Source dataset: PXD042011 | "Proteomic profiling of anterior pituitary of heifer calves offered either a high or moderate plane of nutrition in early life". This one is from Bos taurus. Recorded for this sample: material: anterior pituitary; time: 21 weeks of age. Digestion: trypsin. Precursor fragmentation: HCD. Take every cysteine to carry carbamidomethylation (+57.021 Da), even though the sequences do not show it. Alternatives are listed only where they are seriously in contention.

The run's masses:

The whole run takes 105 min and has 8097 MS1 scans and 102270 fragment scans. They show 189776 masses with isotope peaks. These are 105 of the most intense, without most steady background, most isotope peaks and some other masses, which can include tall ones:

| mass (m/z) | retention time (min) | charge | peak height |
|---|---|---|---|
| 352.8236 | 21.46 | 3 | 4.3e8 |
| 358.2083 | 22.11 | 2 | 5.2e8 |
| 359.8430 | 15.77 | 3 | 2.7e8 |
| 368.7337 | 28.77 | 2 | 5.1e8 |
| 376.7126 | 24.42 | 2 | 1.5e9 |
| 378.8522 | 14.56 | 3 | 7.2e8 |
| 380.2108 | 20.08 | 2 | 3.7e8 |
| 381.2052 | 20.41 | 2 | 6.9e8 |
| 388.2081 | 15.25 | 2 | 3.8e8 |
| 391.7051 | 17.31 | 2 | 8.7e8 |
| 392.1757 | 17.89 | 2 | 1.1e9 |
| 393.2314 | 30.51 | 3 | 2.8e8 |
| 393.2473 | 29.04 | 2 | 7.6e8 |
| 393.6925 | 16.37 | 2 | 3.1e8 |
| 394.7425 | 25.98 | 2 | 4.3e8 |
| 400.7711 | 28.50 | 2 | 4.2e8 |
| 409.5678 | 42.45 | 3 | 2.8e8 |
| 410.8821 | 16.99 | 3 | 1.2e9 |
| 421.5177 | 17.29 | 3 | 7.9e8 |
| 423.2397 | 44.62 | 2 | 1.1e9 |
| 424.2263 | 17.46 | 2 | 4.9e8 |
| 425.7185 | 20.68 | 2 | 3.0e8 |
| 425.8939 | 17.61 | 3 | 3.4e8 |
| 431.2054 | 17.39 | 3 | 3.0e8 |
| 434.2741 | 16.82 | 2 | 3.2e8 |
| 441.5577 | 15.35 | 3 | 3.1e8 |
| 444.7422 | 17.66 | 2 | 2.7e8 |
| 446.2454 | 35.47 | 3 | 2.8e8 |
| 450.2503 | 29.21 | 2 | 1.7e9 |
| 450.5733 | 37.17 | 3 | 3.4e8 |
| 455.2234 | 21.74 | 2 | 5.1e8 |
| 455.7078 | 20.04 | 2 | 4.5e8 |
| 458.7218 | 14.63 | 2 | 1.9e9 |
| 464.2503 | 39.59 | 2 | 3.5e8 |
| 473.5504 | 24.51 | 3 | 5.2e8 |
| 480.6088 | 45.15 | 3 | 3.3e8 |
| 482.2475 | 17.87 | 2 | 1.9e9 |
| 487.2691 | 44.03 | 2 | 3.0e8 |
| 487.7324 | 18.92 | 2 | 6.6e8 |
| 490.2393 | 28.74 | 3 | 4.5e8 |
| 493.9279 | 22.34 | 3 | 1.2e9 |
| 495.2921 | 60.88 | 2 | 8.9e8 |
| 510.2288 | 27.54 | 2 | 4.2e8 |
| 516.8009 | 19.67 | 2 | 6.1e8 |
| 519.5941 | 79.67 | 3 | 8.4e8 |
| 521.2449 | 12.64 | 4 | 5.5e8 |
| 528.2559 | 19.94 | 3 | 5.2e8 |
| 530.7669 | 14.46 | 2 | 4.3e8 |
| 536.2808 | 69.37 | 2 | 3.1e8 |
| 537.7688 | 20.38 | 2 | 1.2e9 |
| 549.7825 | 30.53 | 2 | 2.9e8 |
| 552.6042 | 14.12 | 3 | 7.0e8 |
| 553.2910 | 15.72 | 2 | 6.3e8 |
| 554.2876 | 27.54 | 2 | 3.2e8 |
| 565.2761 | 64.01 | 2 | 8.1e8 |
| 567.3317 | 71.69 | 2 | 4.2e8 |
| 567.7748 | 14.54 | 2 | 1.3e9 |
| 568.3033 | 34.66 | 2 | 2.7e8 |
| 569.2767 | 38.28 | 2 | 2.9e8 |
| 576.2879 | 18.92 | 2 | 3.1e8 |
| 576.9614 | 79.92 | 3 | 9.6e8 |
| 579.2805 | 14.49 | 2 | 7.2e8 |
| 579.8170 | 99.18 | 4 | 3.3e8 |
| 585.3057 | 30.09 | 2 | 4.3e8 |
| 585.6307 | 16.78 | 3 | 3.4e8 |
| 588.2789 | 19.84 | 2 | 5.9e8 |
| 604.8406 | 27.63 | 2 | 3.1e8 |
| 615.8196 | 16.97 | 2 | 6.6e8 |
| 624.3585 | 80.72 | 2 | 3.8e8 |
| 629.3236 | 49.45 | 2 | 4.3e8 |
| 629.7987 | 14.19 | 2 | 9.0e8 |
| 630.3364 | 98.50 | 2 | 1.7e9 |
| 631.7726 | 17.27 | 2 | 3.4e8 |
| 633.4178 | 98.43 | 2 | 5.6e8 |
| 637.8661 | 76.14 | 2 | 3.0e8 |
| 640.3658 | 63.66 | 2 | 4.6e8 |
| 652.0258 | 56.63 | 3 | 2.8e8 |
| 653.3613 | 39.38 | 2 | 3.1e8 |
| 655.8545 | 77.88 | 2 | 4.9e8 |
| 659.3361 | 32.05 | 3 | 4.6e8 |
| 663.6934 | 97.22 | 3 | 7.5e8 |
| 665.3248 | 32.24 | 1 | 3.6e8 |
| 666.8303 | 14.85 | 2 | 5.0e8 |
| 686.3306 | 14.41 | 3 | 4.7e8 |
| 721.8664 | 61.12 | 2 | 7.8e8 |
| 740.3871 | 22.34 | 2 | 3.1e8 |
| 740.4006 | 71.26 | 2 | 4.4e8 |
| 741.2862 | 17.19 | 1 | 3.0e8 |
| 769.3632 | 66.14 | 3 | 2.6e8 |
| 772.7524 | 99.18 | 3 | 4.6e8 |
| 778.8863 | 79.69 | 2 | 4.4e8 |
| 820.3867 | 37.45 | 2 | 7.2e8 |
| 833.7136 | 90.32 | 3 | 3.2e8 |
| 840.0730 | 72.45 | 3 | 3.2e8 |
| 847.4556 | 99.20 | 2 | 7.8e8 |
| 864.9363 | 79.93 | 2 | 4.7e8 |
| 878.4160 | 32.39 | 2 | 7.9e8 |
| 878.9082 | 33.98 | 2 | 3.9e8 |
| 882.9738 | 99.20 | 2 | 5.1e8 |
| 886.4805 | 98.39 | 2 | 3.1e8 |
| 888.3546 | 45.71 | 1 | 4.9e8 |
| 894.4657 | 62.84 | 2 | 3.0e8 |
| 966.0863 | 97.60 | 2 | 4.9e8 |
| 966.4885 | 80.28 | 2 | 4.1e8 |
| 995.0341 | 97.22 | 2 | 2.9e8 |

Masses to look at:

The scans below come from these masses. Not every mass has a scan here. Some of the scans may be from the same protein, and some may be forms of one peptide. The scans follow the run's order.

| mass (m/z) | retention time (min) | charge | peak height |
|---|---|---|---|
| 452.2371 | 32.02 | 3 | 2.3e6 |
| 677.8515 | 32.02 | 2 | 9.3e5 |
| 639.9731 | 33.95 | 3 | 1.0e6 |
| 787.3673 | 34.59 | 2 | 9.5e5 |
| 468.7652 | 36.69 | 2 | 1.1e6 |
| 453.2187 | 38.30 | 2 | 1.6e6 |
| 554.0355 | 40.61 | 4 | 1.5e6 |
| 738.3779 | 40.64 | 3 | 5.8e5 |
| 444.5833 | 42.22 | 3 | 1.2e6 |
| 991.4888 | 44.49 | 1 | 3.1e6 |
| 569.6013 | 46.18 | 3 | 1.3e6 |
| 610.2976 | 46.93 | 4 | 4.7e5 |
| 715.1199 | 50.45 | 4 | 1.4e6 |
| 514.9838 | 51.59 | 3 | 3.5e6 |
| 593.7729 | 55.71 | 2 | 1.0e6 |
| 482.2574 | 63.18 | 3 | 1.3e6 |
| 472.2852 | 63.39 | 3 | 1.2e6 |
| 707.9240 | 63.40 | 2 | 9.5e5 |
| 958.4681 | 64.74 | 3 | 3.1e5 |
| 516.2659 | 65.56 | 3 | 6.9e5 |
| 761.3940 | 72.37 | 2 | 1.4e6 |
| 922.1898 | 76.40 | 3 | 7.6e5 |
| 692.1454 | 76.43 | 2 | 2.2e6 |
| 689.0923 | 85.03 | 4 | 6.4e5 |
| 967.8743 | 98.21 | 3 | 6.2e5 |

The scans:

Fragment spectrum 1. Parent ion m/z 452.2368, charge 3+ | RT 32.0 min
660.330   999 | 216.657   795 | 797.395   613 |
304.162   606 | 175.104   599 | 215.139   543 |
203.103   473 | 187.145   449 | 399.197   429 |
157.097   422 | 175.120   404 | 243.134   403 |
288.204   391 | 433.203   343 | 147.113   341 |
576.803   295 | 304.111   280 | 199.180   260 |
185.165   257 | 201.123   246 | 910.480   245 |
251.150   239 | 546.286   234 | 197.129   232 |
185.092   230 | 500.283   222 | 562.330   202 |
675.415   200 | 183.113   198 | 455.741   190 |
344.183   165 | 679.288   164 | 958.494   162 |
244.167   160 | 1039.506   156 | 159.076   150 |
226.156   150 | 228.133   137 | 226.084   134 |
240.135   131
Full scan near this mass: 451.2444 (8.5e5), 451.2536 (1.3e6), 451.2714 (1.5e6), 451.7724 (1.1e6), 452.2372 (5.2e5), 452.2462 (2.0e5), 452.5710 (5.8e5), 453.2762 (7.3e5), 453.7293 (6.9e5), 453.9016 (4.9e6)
Candidate sequences:
* TTLEIHNIEER | very strong, 99%
From: protein-tyrosine-phosphatase (PTPN9, F1N6W1)
What each peak is: {"a2": 175.104, "y1": 175.120, "b2-H2O": 185.092, "int(TL-CO)": 187.145, "int(TL-H2O)": 197.129, "b2": 203.103, "int(TL)": 215.139, "int(NI)": 228.133, "int(LE)": 243.134, "int(IH)": 251.150, "y2": 304.162, "int(TLE)": 344.183, "y6²⁺": 399.197, "y3": 433.203, "y7²⁺": 455.741, "y4": 546.286, "y9²⁺": 576.803, "y5": 660.330, "y6": 797.395, "y7": 910.480, "y8": 1039.506}

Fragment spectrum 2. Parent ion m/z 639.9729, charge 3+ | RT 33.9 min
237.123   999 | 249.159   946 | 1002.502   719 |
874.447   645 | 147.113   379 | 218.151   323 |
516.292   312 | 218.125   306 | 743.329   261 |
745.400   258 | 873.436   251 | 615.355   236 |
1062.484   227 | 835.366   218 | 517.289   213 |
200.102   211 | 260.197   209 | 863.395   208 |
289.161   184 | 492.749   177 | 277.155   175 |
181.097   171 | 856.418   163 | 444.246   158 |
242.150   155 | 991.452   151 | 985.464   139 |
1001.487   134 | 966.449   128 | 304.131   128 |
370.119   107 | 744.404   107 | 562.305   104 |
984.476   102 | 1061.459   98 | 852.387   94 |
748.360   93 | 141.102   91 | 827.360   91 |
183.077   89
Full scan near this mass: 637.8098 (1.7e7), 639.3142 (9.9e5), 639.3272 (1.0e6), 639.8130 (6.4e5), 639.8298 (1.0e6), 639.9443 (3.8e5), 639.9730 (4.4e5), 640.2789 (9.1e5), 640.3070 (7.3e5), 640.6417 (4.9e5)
Candidate sequences:
* KQGEDNALAQDTEELEK | strong, 90%
From: Metadherin (MTDH, Q24JZ4)
What each peak is: {"y1": 147.113, "b7": 743.329, "y6": 748.360, "b8": 856.418, "y7": 863.395, "y8": 991.452, "y9": 1062.484}

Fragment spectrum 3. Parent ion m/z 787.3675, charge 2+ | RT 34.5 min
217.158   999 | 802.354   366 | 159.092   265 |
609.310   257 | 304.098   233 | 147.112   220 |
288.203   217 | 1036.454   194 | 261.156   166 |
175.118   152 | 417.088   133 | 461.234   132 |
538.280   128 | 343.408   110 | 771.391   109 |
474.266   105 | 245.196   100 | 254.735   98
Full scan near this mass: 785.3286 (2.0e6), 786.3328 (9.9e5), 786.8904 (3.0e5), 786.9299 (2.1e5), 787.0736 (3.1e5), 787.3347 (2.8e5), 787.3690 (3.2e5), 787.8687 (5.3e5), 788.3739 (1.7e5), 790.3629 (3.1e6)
Candidate sequences:
* LTWHAYPEDAENK | very strong, 99%
From: Chromobox 5 (CBX5, A0ABI0NN18)
What each peak is: {"y1": 147.112, "Imm-W": 159.092, "y2": 261.156, "y4": 461.234, "b4": 538.280, "b5": 609.310, "y7": 802.354, "y9": 1036.454}

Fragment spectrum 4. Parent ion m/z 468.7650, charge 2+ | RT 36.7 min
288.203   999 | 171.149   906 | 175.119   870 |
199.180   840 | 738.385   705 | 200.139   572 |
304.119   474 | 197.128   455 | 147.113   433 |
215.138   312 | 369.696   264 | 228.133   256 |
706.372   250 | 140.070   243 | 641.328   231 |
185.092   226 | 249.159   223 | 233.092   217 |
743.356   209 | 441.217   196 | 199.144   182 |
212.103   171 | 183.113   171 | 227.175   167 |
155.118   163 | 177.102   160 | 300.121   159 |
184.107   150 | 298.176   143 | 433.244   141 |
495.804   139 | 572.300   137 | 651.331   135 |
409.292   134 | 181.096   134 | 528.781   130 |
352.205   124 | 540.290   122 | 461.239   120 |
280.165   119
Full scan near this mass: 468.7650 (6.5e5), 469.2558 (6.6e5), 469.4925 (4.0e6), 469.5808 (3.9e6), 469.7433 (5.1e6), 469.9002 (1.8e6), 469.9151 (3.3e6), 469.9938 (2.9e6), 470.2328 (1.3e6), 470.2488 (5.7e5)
Candidate sequences:
* VVPTVYMK | very strong, 99%
From: Endoplasmic reticulum-Golgi intermediate compartment protein 3 (ERGIC3, Q5EAE0)
What each peak is: {"y1": 147.113, "a2": 171.149, "b2": 199.144, "int(VPT-H2O)": 280.165, "int(VPT)": 298.176, "y6²⁺": 369.696, "y3": 441.217, "int(PTVY)": 461.239, "y4": 540.290, "y5": 641.328, "y6": 738.385}

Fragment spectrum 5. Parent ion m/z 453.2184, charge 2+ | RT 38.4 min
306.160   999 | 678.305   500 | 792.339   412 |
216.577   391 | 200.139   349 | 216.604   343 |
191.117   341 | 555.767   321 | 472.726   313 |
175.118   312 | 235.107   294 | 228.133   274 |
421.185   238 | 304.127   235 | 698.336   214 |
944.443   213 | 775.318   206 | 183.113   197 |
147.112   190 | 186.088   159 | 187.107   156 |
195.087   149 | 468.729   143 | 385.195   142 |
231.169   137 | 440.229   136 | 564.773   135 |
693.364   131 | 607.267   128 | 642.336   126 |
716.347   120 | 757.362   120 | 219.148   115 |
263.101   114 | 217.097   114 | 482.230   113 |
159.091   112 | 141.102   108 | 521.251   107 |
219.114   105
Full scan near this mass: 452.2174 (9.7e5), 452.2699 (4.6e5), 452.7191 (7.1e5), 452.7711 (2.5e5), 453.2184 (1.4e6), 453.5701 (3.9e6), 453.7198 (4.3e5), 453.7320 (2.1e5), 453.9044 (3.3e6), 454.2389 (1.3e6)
Candidate sequences:
* INAWDMR | very strong, 99%
From: Thimet oligopeptidase (THOP1, Q1JPJ8)
What each peak is: {"Imm-W": 159.091, "y1": 175.118, "a2": 200.139, "b2": 228.133, "y2": 306.160, "y3": 421.185, "y4": 607.267, "y5": 678.305, "y6-NH3": 775.318, "y6": 792.339}

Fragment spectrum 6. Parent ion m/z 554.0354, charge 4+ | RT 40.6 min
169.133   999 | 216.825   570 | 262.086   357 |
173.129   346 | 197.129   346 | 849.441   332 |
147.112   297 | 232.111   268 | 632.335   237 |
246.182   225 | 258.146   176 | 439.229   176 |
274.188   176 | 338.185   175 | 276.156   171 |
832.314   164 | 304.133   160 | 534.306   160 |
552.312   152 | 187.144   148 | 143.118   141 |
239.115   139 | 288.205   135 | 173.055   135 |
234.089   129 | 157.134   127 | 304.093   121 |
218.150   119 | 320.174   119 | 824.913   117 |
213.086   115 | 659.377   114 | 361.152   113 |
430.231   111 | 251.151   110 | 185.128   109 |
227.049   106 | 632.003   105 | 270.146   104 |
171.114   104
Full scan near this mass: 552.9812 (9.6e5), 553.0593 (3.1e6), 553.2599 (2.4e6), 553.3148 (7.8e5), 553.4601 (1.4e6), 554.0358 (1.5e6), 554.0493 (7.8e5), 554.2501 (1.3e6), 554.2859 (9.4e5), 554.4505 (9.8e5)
Candidate sequences:
* DGFPVSSEAERHELGKVEVK | strong, 90%
From: Endoplasmic reticulum-Golgi intermediate compartment protein 3 (ERGIC3, Q5EAE0)
What each peak is: {"y1": 147.112, "b2": 173.055, "y2": 246.182, "y17³⁺": 632.003, "y17³⁺ 13C": 632.335, "y15²⁺": 849.441}

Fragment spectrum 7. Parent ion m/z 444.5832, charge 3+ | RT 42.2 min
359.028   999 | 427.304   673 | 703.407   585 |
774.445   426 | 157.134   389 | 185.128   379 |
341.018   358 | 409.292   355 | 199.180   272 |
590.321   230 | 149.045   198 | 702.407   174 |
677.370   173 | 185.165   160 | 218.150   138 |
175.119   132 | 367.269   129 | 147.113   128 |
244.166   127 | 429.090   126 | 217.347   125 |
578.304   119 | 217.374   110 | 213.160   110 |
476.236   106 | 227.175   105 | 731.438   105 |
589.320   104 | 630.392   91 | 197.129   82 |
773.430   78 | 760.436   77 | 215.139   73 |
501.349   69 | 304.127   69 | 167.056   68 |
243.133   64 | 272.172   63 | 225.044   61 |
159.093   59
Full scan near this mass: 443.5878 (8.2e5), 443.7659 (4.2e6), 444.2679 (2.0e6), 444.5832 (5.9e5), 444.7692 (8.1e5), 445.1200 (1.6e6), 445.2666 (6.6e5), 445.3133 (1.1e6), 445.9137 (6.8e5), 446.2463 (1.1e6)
Candidate sequences:
* LLENMTEVVRK | strong, 90%
From: Pyridoxal-dependent decarboxylase domain-containing protein 1 (PDXDC1, A7MBC2)
What each peak is: {"y1": 147.113, "a2": 199.180, "b2": 227.175, "y4": 501.349, "y5": 630.392, "y6": 731.438}

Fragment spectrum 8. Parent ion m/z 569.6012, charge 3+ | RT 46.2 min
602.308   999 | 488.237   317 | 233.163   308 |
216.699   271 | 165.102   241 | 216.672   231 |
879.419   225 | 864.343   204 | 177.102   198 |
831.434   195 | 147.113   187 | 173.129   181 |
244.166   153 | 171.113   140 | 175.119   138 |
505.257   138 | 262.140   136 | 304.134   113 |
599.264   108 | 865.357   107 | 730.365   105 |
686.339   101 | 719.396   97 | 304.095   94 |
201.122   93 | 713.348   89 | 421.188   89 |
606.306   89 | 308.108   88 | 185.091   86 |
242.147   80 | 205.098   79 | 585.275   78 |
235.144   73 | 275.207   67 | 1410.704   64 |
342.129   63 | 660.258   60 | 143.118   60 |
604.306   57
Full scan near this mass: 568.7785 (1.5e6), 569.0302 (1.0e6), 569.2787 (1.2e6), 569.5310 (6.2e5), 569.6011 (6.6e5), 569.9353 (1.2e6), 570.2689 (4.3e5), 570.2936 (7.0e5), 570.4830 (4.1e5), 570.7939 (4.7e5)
Candidate sequences:
* YGHAACFGLQPGCLR | strong, 90%
From: Thimet oligopeptidase (THOP1, Q1JPJ8)
What each peak is: {"y1": 175.119, "y4-NH3": 488.237, "y4": 505.257, "y5-NH3": 585.275, "y5": 602.308, "b6": 660.258, "y6-NH3": 713.348, "y6": 730.365, "b8": 864.343}

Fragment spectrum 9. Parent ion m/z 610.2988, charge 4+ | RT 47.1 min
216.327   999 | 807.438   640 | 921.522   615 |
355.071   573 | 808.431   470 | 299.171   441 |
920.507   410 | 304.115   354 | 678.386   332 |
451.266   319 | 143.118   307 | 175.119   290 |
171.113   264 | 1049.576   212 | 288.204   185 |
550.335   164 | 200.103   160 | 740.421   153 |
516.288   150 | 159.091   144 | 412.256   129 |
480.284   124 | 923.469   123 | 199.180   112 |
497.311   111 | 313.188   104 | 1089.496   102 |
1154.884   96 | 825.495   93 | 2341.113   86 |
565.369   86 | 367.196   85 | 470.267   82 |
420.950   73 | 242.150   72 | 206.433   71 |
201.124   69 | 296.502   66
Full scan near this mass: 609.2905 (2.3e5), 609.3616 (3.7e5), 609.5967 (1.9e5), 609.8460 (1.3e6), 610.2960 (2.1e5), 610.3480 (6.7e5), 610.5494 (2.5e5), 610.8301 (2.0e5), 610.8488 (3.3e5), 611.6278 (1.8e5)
Candidate sequences: none found
Part of the spectrum fits: VAQLEQVYIR, 2+, precursor 609.85. Ions: b2 171.113, y1 175.119, y2 288.204, b3 299.171, b4 412.256, y3 451.266, y4 550.335, y6 807.438

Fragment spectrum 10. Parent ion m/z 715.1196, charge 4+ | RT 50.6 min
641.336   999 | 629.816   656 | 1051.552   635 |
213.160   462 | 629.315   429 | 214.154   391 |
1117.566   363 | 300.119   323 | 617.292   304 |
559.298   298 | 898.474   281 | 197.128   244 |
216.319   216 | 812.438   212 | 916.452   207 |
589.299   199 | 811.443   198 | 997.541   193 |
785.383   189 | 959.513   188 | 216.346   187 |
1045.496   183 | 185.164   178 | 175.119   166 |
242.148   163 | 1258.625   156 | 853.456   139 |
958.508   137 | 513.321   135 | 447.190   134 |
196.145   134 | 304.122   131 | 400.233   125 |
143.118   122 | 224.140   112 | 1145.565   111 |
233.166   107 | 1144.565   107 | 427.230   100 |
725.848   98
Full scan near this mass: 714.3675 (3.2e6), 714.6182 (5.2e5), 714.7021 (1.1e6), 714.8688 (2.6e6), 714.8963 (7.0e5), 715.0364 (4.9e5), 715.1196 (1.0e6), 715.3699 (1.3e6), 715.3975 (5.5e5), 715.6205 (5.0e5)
Candidate sequences:
* QLPTATPDKTEVTGDHIPTPQDLPQR picked at isotope +2 | strong, 90%
From: cAMP-regulated phosphoprotein 19 (ARPP19, Q28055)
What each peak is: {"y1": 175.119, "a2": 214.154, "b2-H2O": 224.140, "b2": 242.148, "y3": 400.233, "y7²⁺": 427.230, "y4": 513.321, "b12²⁺": 641.336, "y7": 853.456, "y9": 1051.552}

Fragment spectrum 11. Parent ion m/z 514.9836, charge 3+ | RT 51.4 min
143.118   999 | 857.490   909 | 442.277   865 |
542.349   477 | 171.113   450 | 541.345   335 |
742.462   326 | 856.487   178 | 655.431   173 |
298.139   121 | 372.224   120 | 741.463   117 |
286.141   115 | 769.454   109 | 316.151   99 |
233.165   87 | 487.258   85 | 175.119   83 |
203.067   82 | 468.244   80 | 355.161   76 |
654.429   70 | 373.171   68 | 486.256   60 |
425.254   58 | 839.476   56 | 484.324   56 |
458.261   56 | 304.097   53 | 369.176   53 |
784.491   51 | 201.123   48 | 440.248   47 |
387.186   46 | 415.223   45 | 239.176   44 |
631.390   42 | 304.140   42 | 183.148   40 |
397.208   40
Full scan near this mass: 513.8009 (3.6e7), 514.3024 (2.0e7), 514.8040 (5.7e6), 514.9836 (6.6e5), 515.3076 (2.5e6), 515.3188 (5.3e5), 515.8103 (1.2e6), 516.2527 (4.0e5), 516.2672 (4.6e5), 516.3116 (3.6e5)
Candidate sequences:
* RTLLFQPVAELKK | strong, 90%
From: ATP-dependent 6-phosphofructokinase (PFKP, E1BCW3)
What each peak is: {"b4": 484.324, "b5": 631.390, "y7": 784.491, "b7-NH3": 839.476, "b7": 856.487}
Likely also present: AVDSLVPIGR, 2+, precursor 513.80. Ions: b2 171.113, y1 175.119, b3 286.141, b4 373.171, y4 442.277, b5 486.256, y5 541.345, y6 654.429, y7 741.463

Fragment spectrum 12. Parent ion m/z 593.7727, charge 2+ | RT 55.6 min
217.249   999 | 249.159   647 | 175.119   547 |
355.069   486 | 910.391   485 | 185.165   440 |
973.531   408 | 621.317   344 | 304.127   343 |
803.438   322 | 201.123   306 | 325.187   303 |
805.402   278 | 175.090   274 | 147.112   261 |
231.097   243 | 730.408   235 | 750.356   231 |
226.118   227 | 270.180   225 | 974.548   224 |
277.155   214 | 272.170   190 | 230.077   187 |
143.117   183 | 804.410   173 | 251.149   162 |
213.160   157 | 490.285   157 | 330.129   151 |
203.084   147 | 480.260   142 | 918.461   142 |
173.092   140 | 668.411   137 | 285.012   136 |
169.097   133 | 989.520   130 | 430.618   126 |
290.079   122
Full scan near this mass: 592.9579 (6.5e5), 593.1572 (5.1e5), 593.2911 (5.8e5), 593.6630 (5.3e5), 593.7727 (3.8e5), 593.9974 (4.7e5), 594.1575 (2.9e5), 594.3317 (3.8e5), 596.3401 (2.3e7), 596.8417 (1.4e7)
Candidate sequences:
* YLCEMAFPR | very strong, 99%
From: Interleukin enhancer-binding factor 2 (ILF2, F2Z4E7)
What each peak is: {"y1": 175.119, "a2": 249.159, "y2": 272.170, "b2": 277.155, "y5": 621.317, "y6": 750.356, "y7": 910.391}

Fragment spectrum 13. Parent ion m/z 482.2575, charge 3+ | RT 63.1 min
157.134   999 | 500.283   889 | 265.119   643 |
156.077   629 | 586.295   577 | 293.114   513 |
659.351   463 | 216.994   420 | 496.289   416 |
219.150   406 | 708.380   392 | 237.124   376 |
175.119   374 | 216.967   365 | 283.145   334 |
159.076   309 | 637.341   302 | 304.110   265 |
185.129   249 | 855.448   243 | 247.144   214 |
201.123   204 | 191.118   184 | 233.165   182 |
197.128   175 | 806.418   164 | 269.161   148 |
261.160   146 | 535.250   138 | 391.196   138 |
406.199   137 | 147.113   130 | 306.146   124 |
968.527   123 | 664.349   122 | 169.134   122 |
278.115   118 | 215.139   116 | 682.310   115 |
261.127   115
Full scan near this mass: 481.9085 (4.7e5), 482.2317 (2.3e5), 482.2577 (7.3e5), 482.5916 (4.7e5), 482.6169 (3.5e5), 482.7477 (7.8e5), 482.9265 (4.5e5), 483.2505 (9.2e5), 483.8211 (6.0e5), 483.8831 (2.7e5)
Candidate sequences:
* ALYELFAHPVER | very strong, 99%
From: Transmembrane protein 231 (TMEM231, A7MB75)
What each peak is: {"a2": 157.134, "y1": 175.119, "b2": 185.129, "int(LYE)": 406.199, "y4": 500.283, "y5": 637.341, "y6": 708.380, "y7": 855.448, "y8": 968.527}

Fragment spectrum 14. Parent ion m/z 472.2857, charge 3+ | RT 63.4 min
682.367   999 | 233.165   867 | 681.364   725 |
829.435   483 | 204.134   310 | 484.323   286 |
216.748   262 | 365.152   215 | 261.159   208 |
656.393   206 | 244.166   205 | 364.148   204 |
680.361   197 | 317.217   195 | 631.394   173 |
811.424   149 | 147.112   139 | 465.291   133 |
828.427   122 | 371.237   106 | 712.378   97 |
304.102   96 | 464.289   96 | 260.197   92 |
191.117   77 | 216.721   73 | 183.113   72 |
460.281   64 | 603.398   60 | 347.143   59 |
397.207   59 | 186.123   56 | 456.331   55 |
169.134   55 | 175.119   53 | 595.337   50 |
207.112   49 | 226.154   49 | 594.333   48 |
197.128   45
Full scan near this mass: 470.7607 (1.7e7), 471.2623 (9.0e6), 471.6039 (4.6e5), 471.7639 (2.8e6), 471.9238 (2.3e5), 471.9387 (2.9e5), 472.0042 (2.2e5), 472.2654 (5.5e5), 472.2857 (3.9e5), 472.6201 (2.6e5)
Compared with scan 11, this peptide measures about 128.09 Da lighter. Shared peaks include scan 11's b4 and b5. Shifted by that mass: that scan's y7 to 656.393 (y6 here).
Candidate sequences:
* RTLLFQPVAELK | strong, 90%
From: ATP-dependent 6-phosphofructokinase (PFKP, E1BCW3)
What each peak is: {"y1": 147.112, "b3²⁺": 186.123, "y2": 260.197, "b3": 371.237, "a4": 456.331, "y4": 460.281, "b4": 484.323, "a5": 603.398, "b5": 631.394, "y6": 656.393}

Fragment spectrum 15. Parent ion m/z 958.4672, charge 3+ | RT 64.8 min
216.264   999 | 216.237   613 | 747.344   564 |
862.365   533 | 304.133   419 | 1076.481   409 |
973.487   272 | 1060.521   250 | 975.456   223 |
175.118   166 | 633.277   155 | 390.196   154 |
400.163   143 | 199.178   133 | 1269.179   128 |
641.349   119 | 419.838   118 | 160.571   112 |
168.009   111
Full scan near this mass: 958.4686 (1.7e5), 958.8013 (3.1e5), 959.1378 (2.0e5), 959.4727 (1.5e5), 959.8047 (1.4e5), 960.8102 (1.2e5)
Candidate sequences:
* SGKGDSTLQVSPGLNENLTIN(deam)GGGWNEK | strong, 90%
From: Metadherin (MTDH, Q24JZ4)
What each peak is: {"y3": 390.196, "b7": 633.277, "y7": 747.344, "y8": 862.365, "b10": 973.487, "y9": 975.456, "b11": 1060.521, "y10": 1076.481}

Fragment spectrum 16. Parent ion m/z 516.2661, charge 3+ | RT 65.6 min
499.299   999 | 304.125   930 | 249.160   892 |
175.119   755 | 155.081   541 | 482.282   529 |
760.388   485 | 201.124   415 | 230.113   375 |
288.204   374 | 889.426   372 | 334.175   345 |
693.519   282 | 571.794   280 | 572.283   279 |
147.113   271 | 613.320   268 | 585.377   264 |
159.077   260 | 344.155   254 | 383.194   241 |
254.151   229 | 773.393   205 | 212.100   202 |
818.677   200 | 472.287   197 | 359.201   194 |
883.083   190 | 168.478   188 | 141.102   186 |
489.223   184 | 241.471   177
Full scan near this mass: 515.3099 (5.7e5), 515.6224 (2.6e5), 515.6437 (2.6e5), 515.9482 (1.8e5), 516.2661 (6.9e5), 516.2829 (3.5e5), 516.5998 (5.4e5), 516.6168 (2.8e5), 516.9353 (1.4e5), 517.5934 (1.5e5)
Candidate sequences:
* LYGAPGVEFMGLHR | very strong, 99%
From: LLGL scribble cell polarity complex component 2 (LLGL2, A0AAA9SWS7)
What each peak is: {"y1": 175.119, "a2": 249.160, "int(PGV)": 254.151, "b3": 334.175, "int(PGVE)": 383.194, "y4": 482.282, "y10²⁺": 571.794, "y5": 613.320, "y6": 760.388, "y7": 889.426}

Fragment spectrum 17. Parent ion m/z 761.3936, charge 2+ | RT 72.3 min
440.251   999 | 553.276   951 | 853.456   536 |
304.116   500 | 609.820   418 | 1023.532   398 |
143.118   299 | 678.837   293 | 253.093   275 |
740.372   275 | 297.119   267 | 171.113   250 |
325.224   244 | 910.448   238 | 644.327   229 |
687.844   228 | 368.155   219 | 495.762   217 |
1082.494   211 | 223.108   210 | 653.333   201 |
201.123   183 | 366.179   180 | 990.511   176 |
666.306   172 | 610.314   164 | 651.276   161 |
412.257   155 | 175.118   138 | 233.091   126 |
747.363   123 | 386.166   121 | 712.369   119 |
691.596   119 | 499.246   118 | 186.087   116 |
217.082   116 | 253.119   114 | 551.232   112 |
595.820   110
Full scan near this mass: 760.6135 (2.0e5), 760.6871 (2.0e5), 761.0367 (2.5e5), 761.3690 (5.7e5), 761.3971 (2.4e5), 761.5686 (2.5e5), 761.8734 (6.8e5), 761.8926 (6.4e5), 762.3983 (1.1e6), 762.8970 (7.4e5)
Candidate sequences:
* EGQAIIFVIDSSDK | strong, 90%
From: ADP-ribosylation factor-like protein 6 (ARL6, Q0IIM2)
What each peak is: {"b3-H2O": 297.119, "b4-H2O": 368.155, "b4": 386.166, "b5": 499.246, "y5": 551.232, "y11-NH3²⁺": 595.820, "y8": 910.448, "y9": 1023.532}

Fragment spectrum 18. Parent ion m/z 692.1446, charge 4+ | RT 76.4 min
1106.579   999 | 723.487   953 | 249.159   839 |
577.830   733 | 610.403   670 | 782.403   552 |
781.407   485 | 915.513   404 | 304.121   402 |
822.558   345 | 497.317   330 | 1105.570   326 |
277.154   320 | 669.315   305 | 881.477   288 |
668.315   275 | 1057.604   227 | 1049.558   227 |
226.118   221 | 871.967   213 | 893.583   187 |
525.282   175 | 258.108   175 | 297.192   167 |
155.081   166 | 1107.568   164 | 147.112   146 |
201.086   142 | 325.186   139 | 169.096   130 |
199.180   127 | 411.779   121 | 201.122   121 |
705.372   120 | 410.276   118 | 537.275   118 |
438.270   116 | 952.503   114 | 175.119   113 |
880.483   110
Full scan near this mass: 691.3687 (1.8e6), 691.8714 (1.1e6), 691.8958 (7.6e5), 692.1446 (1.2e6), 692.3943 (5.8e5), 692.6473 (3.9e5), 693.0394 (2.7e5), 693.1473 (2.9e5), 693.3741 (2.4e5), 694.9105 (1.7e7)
Candidate sequences:
* RLNIIIVAEGAIDTQNKPITSEQIK picked at isotope +1 | strong, 90%
From: ATP-dependent 6-phosphofructokinase (PFKP, E1BCW3)
What each peak is: {"y1": 147.112, "b4²⁺": 249.159, "int(AEG)": 258.108, "b5-NH3²⁺": 297.192, "b7²⁺": 411.779, "b4": 497.317, "b5": 610.403, "y6": 705.372, "b6": 723.487, "b7": 822.558, "y16²⁺": 871.967, "b8": 893.583, "y8": 915.513}

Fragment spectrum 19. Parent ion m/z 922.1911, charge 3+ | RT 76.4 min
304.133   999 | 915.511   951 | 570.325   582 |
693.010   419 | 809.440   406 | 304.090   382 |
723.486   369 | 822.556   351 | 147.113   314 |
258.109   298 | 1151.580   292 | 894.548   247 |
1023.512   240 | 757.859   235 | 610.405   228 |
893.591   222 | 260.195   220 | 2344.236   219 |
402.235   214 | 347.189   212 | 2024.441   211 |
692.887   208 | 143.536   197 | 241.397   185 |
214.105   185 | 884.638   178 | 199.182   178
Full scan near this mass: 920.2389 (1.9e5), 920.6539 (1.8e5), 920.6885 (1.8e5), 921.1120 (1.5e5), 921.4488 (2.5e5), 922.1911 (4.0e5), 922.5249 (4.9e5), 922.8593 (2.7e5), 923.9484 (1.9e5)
Candidate sequences:
* RLNIIIVAEGAIDTQNKPITSEQIK | strong, 90%
From: ATP-dependent 6-phosphofructokinase (PFKP, E1BCW3)
What each peak is: {"y1": 147.113, "int(AEG)": 258.109, "y2": 260.195, "y10-H2O²⁺": 570.325, "b5": 610.405, "b6": 723.486, "b7": 822.556, "b8": 893.591, "y8": 915.511}

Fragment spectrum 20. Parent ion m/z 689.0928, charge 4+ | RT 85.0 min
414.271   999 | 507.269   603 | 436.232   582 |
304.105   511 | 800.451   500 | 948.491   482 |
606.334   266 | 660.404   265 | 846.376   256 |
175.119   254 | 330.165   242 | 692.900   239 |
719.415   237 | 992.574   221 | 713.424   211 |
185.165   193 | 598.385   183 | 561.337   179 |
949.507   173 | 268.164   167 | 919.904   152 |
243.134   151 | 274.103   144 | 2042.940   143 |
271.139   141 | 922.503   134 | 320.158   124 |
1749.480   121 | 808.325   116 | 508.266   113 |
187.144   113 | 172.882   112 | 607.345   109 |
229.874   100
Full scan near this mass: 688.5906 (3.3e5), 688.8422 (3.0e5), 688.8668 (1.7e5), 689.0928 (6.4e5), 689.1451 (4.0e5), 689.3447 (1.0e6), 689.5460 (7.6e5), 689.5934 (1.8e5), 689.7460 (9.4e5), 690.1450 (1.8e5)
Candidate sequences:
* GSDPSVHQRPPSEMADFLSDAIPGLK picked at isotope +2 | weak, 60%
From: TBC1 domain family member 15 (TBC1D15, A0A3Q1MTW0), if the peptide is right
What each peak is: {"int(IPG)": 268.164, "int(SDA)": 274.103, "y4": 414.271, "y6": 598.385, "y7": 713.424, "y8": 800.451, "b16²⁺": 846.376, "b17²⁺": 919.904}

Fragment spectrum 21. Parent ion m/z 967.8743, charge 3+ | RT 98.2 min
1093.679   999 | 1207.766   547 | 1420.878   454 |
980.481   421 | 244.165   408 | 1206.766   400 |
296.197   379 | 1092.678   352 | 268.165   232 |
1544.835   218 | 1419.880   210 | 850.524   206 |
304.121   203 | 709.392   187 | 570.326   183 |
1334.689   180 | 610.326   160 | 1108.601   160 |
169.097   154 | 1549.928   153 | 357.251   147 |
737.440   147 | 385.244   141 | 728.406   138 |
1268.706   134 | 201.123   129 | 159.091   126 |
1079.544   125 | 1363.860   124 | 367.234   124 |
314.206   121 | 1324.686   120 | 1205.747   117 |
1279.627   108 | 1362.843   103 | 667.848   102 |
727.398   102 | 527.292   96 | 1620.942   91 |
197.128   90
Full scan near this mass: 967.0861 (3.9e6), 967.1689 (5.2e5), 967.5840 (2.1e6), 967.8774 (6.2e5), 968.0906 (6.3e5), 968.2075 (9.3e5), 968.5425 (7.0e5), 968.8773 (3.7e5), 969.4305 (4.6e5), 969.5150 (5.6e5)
Candidate sequences:
* APVVGILVLDGHSVPLPEPLEVAHDLSK | weak, 60%
From: LLGL scribble cell polarity complex component 2 (LLGL2, A0AAA9SWS7), if the peptide is right
What each peak is: {"b2": 169.097, "b3": 268.165, "b4": 367.234, "y11-H2O²⁺": 610.326, "y12²⁺": 667.848, "y10": 1108.601, "y12": 1334.689, "y14": 1544.835}

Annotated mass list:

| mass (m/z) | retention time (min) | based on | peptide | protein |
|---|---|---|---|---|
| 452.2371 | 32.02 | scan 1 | TTLEIHNIEER | PTPN9 |
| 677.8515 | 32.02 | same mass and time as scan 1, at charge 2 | TTLEIHNIEER | PTPN9 |
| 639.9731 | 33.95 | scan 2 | KQGEDNALAQDTEELEK | MTDH |
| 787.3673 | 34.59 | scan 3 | LTWHAYPEDAENK | CBX5 |
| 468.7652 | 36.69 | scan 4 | VVPTVYMK | ERGIC3 |
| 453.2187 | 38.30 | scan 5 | INAWDMR | THOP1 |
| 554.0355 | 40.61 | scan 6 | DGFPVSSEAERHELGKVEVK | ERGIC3 |
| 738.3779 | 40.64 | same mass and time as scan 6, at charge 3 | DGFPVSSEAERHELGKVEVK | ERGIC3 |
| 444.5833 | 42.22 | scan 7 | LLENMTEVVRK | PDXDC1 |
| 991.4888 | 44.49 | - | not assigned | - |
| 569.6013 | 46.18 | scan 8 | YGHAACFGLQPGCLR | THOP1 |
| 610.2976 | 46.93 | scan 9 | not assigned | - |
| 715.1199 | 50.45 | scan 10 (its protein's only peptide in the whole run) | QLPTATPDKTEVTGDHIPTPQDLPQR picked at isotope +2 | ARPP19 (rests on one peptide) |
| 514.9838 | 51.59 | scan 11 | RTLLFQPVAELKK | PFKP |
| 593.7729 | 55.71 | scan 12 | YLCEMAFPR | ILF2 |
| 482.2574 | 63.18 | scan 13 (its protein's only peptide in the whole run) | ALYELFAHPVER | TMEM231 (rests on one peptide) |
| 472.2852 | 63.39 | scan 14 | RTLLFQPVAELK | PFKP |
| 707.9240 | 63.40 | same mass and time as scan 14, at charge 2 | RTLLFQPVAELK | PFKP |
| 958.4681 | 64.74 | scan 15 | SGKGDSTLQVSPGLNENLTIN(deam)GGGWNEK | MTDH |
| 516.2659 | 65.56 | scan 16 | LYGAPGVEFMGLHR | LLGL2 |
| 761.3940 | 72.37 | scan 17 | EGQAIIFVIDSSDK | ARL6 |
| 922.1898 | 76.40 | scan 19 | RLNIIIVAEGAIDTQNKPITSEQIK | PFKP |
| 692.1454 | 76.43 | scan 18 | RLNIIIVAEGAIDTQNKPITSEQIK picked at isotope +1 | PFKP |
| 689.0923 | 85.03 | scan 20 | GSDPSVHQRPPSEMADFLSDAIPGLK picked at isotope +2 (uncertain) | TBC1D15, if the peptide is right |
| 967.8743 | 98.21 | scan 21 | APVVGILVLDGHSVPLPEPLEVAHDLSK (uncertain) | LLGL2, if the peptide is right |

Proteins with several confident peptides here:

- Scans 2 and 15: 2 peptides of Metadherin (MTDH, Q24JZ4). These scans cover residues 263-290 and 452-468 of its 583 residues.
- Scans 4 and 6: 2 peptides of Endoplasmic reticulum-Golgi intermediate compartment protein 3 (ERGIC3, Q5EAE0). These scans cover residues 111-130 and 282-289 of its 383 residues.
- Scans 5 and 8: 2 peptides of Thimet oligopeptidase (THOP1, Q1JPJ8). These scans cover residues 332-338 and 422-436 of its 687 residues.
- Scans 11, 14, 18 and 19: 3 peptides of ATP-dependent 6-phosphofructokinase (PFKP, E1BCW3). These scans cover residues 384-408 and 844-856 of its 909 residues.